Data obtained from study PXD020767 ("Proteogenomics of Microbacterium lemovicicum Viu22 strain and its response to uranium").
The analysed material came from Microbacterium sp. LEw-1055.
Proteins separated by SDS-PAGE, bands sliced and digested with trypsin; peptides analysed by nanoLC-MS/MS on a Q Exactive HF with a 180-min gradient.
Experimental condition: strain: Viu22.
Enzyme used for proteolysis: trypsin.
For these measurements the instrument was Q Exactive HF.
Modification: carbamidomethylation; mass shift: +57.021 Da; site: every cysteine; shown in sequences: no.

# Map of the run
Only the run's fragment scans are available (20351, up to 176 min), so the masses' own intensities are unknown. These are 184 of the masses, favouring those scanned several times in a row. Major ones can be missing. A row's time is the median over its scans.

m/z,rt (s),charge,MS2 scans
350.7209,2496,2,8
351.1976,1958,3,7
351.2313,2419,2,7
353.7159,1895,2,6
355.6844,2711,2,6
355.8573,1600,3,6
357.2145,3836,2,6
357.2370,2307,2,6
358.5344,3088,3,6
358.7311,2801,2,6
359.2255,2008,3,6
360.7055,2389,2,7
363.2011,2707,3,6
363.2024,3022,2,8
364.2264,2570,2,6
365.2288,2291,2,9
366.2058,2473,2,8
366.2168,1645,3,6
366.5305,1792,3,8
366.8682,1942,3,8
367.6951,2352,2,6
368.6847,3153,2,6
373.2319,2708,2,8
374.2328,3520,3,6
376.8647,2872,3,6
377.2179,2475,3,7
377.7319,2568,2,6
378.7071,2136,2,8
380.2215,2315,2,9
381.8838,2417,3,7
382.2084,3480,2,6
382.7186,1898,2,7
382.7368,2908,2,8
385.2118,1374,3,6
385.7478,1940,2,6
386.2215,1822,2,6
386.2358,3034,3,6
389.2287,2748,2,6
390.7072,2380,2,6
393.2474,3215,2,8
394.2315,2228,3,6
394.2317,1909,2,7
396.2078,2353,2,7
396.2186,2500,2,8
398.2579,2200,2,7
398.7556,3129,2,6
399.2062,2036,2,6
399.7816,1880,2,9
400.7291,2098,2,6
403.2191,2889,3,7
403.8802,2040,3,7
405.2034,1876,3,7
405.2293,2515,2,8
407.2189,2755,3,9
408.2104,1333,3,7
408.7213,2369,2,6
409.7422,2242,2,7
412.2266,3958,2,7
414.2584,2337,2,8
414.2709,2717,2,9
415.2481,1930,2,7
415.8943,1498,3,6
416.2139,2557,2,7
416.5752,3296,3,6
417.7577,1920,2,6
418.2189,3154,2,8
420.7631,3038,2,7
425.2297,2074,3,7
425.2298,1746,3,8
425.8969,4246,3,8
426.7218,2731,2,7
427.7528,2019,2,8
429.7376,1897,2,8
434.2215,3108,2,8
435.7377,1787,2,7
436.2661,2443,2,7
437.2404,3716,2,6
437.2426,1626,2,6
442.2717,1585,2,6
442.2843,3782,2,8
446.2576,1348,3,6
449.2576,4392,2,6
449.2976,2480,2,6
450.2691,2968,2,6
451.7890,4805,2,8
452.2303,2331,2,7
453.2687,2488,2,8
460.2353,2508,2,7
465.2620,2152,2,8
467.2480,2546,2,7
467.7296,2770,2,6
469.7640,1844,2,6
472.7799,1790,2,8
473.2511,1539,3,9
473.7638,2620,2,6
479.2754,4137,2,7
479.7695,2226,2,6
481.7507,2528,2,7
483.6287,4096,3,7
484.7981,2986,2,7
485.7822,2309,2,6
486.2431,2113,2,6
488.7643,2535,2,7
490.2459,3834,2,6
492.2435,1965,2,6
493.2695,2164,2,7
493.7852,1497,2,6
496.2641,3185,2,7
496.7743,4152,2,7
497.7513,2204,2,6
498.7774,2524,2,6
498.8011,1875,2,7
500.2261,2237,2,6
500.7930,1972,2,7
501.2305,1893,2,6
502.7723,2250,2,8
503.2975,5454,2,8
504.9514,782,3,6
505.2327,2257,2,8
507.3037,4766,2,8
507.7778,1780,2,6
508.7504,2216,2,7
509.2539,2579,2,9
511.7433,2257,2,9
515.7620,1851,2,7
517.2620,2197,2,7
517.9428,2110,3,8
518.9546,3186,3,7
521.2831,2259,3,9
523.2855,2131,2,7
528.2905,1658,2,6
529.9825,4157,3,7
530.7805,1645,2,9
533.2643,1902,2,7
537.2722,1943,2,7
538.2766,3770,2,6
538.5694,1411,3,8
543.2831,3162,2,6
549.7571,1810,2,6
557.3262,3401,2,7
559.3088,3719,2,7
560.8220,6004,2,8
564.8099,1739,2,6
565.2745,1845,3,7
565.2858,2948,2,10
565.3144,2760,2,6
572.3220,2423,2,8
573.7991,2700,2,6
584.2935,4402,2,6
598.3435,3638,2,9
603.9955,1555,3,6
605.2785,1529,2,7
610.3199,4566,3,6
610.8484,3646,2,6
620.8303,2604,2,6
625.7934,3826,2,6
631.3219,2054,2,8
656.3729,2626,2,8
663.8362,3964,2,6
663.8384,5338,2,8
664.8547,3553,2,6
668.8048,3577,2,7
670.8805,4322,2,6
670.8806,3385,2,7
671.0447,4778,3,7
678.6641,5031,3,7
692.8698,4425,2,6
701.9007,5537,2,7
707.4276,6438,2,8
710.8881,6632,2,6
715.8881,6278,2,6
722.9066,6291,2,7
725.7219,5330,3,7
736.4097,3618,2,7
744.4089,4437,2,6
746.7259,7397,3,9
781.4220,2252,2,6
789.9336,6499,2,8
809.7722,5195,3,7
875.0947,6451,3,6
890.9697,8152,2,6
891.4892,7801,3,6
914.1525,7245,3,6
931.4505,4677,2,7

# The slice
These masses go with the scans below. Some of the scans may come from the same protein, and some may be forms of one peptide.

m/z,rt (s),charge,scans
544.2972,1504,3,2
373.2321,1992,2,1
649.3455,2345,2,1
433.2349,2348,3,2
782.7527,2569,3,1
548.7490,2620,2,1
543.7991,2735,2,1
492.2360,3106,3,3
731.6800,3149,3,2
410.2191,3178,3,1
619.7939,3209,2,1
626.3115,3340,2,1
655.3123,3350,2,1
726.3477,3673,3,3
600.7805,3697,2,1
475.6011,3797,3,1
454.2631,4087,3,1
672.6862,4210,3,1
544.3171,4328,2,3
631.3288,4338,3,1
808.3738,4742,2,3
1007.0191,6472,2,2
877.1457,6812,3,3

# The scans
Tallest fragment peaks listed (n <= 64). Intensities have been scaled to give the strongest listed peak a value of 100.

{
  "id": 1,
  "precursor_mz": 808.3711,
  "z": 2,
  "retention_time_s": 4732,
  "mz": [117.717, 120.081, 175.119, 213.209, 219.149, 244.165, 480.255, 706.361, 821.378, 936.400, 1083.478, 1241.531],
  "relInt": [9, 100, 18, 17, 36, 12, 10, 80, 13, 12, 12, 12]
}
Interpreted peaks: 175.119 = y1; 480.255 = y4; 706.361 = y6; 821.378 = y7; 936.400 = y8; 1083.478 = y9; 1241.531 = y11; 219.149 = a2; 120.081 = imm. F
Putative IDs:
* FVQGTFDDPESFAR (prob. 99%)

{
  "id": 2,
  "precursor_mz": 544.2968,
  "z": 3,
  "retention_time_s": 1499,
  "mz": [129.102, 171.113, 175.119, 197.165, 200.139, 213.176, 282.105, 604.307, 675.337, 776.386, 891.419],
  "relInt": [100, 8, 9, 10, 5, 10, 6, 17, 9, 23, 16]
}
Interpreted peaks: 175.119 = y1; 604.307 = y6; 675.337 = y7; 776.386 = y8; 891.419 = y9
Putative IDs:
* KIVAEAKDTASAEAAR (prob. 90%)

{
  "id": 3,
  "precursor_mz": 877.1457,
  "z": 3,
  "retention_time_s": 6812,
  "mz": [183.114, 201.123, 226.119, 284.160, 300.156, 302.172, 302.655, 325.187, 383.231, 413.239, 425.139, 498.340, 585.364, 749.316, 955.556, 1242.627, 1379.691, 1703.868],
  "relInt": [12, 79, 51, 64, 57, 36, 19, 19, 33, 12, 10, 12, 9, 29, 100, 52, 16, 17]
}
Interpreted peaks: 498.340 = y4; 955.556 = y9; 1242.627 = y12; 1379.691 = y13; 1703.868 = y16; 201.123 = b2; 302.172 = b3; 183.114 = b2-18; 284.160 = b3-18; 383.231 = b4-18; 226.119 = int PQ; 300.156 = int LDA; 325.187 = int PQV; 413.239 = int LDAL; 425.139 = int HGDD
Putative IDs:
* TVTVLDALIPQVHGDDPATTSPLLR (prob. 90%)

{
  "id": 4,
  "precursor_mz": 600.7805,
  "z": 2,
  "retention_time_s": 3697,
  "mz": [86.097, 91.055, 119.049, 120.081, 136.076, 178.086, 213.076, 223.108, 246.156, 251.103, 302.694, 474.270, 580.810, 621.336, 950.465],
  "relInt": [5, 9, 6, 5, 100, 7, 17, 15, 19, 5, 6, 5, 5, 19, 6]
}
Interpreted peaks: 246.156 = y2; 474.270 = y4; 621.336 = y5; 950.465 = y8; 251.103 = b2; 223.108 = a2; 120.081 = imm. F; 136.076 = imm. Y
Putative IDs:
* YSDDVFVEAR (prob. 90%)
From: Prephenate dehydratase (MTE01_27800, A0A4Y3QNK5, Microbacterium testaceum)

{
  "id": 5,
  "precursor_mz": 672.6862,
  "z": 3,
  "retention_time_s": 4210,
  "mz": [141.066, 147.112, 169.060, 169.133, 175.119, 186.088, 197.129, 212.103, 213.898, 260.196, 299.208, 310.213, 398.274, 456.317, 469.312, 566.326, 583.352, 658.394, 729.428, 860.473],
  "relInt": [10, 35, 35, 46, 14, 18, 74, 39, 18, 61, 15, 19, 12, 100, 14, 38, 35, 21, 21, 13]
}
Interpreted peaks: 147.112 = y1; 260.196 = y2; 456.317 = y4; 658.394 = y6; 729.428 = y7; 860.473 = y8; 299.208 = b3; 398.274 = b4; 469.312 = b5; 583.352 = b6; 566.326 = b6-17; 169.133 = int PV-28; 186.088 = int AN; 197.129 = int PV; 212.103 = int NP; 310.213 = int PVL
Putative IDs:
* KGIVANPNCTTMAAMPVLK (prob. 99%)
From: a variant or close relative of Aspartate-semialdehyde dehydrogenase (NMQ05_13960, A0ACD4B3T0, Microbacterium maritypicum)

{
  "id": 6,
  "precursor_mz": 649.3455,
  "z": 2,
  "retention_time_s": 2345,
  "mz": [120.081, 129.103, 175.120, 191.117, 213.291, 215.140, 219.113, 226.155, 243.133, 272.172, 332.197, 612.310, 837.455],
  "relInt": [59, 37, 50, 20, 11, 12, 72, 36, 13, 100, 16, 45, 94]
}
Interpreted peaks: 175.120 = y1; 272.172 = y2; 612.310 = y5; 837.455 = y7; 219.113 = b2; 332.197 = b3; 191.117 = a2; 215.140 = int IE-28; 226.155 = int PK; 243.133 = int IE; 120.081 = imm. F
Putative IDs:
* FAIEPKPNEPR (prob. 90%)
From: Xylose isomerase (xylA, A0A147F4J9, Microbacterium testaceum)

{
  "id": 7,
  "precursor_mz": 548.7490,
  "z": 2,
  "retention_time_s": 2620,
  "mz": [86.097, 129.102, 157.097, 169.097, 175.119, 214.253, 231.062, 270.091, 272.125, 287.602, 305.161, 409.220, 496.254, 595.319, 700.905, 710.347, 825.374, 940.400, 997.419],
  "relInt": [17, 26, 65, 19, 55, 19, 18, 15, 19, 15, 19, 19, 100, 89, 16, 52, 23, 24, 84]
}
Interpreted peaks: 175.119 = y1; 409.220 = y3; 496.254 = y4; 595.319 = y5; 710.347 = y6; 825.374 = y7; 940.400 = y8; 997.419 = y9; 157.097 = b2; 272.125 = b3; 305.161 = y2-17; 129.102 = a2; 231.062 = int DD
Putative IDs:
* VGDDDVSSFR (prob. 99%)

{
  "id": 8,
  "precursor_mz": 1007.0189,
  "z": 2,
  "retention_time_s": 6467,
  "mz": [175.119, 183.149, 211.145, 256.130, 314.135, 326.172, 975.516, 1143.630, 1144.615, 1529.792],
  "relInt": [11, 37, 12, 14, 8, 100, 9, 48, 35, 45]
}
Interpreted peaks: 175.119 = y1; 975.516 = y8; 1143.630 = y10; 1529.792 = y14; 256.130 = b3; 314.135 = int DPT; 326.172 = int PID
Putative IDs:
* SAPIDPTSTPAWSELTALR (prob. 90%)

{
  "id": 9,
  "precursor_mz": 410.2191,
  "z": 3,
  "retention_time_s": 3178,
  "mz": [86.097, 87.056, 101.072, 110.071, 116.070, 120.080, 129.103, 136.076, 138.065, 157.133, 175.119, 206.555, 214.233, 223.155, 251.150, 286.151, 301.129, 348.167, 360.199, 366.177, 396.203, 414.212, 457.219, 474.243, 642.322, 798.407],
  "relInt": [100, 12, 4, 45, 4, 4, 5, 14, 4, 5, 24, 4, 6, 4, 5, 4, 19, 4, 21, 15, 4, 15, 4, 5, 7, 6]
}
Interpreted peaks: 175.119 = y1; 360.199 = y3; 474.243 = y4; 414.212 = b3; 642.322 = b5; 286.151 = y2-17; 457.219 = y4-17; 798.407 = y7-17; 396.203 = b3-18; 223.155 = int HL-28; 251.150 = int HL; 301.129 = int YH; 366.177 = int HLD; 86.097 = imm. L/I; 87.056 = imm. N; 101.072 = imm. Q; 110.071 = imm. H; 136.076 = imm. Y
Putative IDs:
* LYHLDLNGQR (prob. 90%)
* LYHIDLNGQR (prob. 10%)
From: Xylose isomerase (xylA, A0A147F4J9, Microbacterium testaceum)

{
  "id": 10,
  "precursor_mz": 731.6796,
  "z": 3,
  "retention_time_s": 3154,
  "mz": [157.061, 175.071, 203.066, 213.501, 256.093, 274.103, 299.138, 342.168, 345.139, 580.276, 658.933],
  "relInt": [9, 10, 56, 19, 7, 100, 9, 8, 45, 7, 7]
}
Interpreted peaks: 580.276 = y5; 203.066 = b2; 274.103 = b3; 345.139 = b4; 256.093 = b3-18; 175.071 = a2
Putative IDs:
* SDAAIQTSGGTTWTHVTM(ox)NAK (prob. 60%)

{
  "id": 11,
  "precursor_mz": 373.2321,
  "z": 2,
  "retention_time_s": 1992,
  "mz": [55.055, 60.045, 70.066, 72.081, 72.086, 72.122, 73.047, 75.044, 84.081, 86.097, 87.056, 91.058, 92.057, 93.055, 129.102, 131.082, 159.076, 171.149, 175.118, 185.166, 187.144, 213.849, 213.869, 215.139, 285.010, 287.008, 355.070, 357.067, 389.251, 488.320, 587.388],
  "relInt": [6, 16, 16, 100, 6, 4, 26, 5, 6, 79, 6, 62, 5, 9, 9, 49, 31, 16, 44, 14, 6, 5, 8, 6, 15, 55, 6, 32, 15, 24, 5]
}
Interpreted peaks: 175.118 = y1; 389.251 = y3; 488.320 = y4; 587.388 = y5; 159.076 = b2; 60.045 = a1; 131.082 = a2; 187.144 = int TI-28; 215.139 = int TI; 72.081 = imm. V; 86.097 = imm. L/I
Putative IDs:
* SAVVTIR (prob. 95%)
From: Peptide chain release factor 2 (prfB, A0A147ETF9, Microbacterium testaceum)

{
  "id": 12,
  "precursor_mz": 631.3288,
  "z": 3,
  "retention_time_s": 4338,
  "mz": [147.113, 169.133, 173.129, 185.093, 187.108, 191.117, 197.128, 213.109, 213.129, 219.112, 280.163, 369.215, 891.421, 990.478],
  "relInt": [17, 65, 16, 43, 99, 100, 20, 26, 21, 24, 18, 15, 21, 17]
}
Interpreted peaks: 147.113 = y1; 891.421 = y9; 990.478 = y10; 219.112 = b2; 187.108 = y2-17; 191.117 = a2; 169.133 = int PV-28; 197.128 = int PV; 369.215 = int PVTA
Putative IDs:
* AFTTPVTALVSDGKNDAGK (prob. 60%)

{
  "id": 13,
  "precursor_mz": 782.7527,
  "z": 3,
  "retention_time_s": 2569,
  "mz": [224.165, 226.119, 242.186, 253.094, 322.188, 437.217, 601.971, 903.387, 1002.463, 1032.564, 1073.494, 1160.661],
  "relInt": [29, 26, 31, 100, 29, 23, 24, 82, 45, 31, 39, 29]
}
Interpreted peaks: 1032.564 = y9; 1160.661 = y10; 322.188 = b3; 437.217 = b4; 903.387 = b8; 1002.463 = b9; 1073.494 = b10; 242.186 = int LK; 253.094 = int HD
Putative IDs:
* AIHDHEEAVALKNTLESNKVK (prob. 90%)

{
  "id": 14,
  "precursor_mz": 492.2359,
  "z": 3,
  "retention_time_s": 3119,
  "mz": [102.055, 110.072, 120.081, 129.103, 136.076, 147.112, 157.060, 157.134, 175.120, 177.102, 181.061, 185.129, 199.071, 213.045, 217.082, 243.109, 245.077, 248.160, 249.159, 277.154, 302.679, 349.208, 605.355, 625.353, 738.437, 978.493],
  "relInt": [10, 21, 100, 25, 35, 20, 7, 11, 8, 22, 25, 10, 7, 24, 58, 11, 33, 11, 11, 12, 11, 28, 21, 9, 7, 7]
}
Interpreted peaks: no ion series assigned
Putative IDs: none found

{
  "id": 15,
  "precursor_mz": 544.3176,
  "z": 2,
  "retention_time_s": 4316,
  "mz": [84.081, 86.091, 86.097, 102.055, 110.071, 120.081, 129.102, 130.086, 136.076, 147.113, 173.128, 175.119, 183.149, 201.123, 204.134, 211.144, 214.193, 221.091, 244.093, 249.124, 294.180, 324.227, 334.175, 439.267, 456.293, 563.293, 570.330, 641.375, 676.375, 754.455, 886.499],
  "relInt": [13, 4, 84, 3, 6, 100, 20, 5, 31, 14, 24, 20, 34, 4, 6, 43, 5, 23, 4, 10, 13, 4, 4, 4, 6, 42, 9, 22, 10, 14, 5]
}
Interpreted peaks: 175.119 = y1; 456.293 = y4; 570.330 = y5; 641.375 = y6; 754.455 = y7; 221.091 = b2; 334.175 = b3; 439.267 = y4-17; 86.097 = imm. L/I; 136.076 = imm. Y
Putative IDs:
* YGLLANPALR (prob. 99%)
From: Argininosuccinate synthase (argG, A0A147F572, Microbacterium testaceum)

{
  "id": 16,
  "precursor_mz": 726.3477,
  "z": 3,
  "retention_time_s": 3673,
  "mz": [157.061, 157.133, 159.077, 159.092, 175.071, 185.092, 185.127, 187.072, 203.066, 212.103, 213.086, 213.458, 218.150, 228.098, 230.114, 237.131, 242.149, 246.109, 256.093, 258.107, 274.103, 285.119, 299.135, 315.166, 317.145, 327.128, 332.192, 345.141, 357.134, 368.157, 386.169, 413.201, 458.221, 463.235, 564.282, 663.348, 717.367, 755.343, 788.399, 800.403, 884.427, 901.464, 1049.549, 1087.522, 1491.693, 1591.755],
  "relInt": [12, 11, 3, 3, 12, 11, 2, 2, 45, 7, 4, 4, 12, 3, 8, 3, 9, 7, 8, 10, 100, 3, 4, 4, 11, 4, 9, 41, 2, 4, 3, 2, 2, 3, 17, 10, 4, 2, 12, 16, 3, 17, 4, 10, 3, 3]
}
Interpreted peaks: 218.150 = y2; 332.192 = y3; 463.235 = y4; 564.282 = y5; 663.348 = y6; 800.403 = y7; 901.464 = y8; 1087.522 = y9; 1591.755 = y15; 203.066 = b2; 274.103 = b3; 345.141 = b4; 458.221 = b5; 315.166 = y3-17; 884.427 = y8-17; 256.093 = b3-18; 327.128 = b4-18; 175.071 = a2; 246.109 = a3; 317.145 = a4; 157.133 = int AI-28; 159.077 = int GT; 185.127 = int AI; 187.072 = int DA; 212.103 = int QT-18; 230.114 = int QT; 242.149 = int IQ; 258.107 = int DAA; 159.092 = imm. W
Putative IDs:
* SDAAIQTSGGTTWTHVTMNAK (prob. 99%)

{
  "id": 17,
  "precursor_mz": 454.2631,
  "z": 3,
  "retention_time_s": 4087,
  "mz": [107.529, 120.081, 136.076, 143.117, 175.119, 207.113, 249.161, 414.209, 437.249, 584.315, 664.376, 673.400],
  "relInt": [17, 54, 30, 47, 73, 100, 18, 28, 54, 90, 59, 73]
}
Interpreted peaks: 175.119 = y1; 437.249 = y3; 664.376 = y6; 414.209 = b4; 584.315 = b6; 136.076 = imm. Y
Putative IDs:
* RAGELGLGGLYVR (prob. 90%)

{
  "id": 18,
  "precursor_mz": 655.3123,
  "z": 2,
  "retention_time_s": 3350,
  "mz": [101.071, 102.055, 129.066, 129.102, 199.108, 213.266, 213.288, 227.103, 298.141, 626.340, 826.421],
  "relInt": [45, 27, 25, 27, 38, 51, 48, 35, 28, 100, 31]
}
Interpreted peaks: 626.340 = y5; 826.421 = y7; 129.066 = b2; 101.071 = a2; 199.108 = int EP-28; 227.103 = int EP; 298.141 = int AEP; 102.055 = imm. E
Putative IDs:
* GAEPEAEPWAPR (prob. 90%)

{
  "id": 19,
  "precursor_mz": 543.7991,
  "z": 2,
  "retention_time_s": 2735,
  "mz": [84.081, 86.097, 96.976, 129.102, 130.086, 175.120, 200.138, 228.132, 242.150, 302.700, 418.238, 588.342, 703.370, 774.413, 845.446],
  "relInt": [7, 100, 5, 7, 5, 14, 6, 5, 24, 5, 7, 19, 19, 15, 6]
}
Interpreted peaks: 175.120 = y1; 418.238 = y4; 588.342 = y6; 703.370 = y7; 774.413 = y8; 845.446 = y9; 242.150 = b3; 228.132 = int AVG; 86.097 = imm. L/I
Putative IDs:
* GALAADAVGVSR (prob. 99%)

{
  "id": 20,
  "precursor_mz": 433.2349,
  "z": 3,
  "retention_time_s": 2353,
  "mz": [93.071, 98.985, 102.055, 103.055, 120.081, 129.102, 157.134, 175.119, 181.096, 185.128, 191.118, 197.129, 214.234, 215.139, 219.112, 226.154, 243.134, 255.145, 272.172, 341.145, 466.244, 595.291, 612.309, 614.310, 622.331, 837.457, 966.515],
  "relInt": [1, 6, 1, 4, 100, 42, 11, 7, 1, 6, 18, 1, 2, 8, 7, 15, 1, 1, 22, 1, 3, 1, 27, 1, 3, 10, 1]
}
The same neutral mass as scan 6, at another charge and at about the same time. The peaks in common include scan 6's b2, y1, y2, y5 and y7.
Interpreted peaks: 175.119 = y1; 272.172 = y2; 612.309 = y5; 837.457 = y7; 219.112 = b2; 255.145 = y2-17; 191.118 = a2; 157.134 = int AI-28; 185.128 = int AI; 215.139 = int IE-28; 226.154 = int PK; 243.134 = int IE; 341.145 = int PNE; 102.055 = imm. E; 120.081 = imm. F
Putative IDs:
* FAIEPKPNEPR (prob. 99%)
From: Xylose isomerase (xylA, A0A147F4J9, Microbacterium testaceum)

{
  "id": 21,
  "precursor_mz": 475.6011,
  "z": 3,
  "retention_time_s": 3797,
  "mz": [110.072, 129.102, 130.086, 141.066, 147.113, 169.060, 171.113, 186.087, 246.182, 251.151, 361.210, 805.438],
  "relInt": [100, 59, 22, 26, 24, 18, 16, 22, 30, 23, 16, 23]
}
Interpreted peaks: 147.113 = y1; 246.182 = y2; 361.210 = y3; 805.438 = y7; 186.087 = b2; 129.102 = y1-18; 130.086 = y1-17; 169.060 = b2-17; 251.151 = int LH; 110.072 = imm. H
Putative IDs:
* ANAILHPYAIDVK (prob. 90%)

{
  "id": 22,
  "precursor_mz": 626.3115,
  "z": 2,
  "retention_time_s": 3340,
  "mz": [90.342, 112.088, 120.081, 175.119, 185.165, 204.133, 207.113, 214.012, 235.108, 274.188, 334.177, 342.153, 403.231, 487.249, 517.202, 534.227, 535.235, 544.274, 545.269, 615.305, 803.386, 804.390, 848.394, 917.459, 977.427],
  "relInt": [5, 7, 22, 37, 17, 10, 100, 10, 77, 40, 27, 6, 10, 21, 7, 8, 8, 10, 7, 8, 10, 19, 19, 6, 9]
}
Interpreted peaks: no ion series assigned
Putative IDs: not identified

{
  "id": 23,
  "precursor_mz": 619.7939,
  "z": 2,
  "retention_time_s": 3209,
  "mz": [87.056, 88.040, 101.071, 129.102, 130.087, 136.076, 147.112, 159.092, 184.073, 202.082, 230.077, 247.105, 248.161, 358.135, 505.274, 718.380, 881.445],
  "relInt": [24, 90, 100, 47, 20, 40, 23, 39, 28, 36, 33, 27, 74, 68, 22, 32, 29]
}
Interpreted peaks: 147.112 = y1; 248.161 = y2; 505.274 = y4; 718.380 = y6; 881.445 = y7; 230.077 = b2; 358.135 = b3; 129.102 = y1-18; 130.087 = y1-17; 87.056 = a1; 202.082 = a2; 88.040 = imm. D; 101.071 = imm. Q; 136.076 = imm. Y; 159.092 = imm. W
Putative IDs:
* NDQYVNAWTK (prob. 99%)

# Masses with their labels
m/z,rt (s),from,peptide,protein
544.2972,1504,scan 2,KIVAEAKDTASAEAAR,-
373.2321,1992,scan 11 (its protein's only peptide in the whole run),SAVVTIR,prfB (rests on one peptide)
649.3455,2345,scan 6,FAIEPKPNEPR,xylA
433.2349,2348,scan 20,FAIEPKPNEPR,xylA
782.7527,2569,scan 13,AIHDHEEAVALKNTLESNKVK,-
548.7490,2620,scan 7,VGDDDVSSFR,-
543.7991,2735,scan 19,GALAADAVGVSR,-
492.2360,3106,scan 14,not assigned,-
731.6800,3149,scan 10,SDAAIQTSGGTTWTHVTM(ox)NAK (uncertain),-
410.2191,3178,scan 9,LYHLDLNGQR,xylA
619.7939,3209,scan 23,NDQYVNAWTK,-
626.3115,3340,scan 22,not assigned,-
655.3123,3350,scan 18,GAEPEAEPWAPR,-
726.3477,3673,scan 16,SDAAIQTSGGTTWTHVTMNAK,-
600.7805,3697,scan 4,YSDDVFVEAR,Prephenate dehydratase (A0A4Y3QNK5)
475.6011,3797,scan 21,ANAILHPYAIDVK,-
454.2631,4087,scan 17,RAGELGLGGLYVR,-
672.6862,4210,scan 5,KGIVANPNCTTMAAMPVLK,a variant or close relative of Aspartate-semialdehyde dehydrogenase (A0ACD4B3T0)
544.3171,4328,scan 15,YGLLANPALR,argG
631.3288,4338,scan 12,AFTTPVTALVSDGKNDAGK (uncertain),-
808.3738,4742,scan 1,FVQGTFDDPESFAR,-
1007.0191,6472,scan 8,SAPIDPTSTPAWSELTALR,-
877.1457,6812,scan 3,TVTVLDALIPQVHGDDPATTSPLLR,-

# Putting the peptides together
- Scans 6, 9 and 20: 2 peptides of Xylose isomerase (xylA, A0A147F4J9, Microbacterium testaceum). These scans cover residues 177-187 and 240-249 of its 395 residues.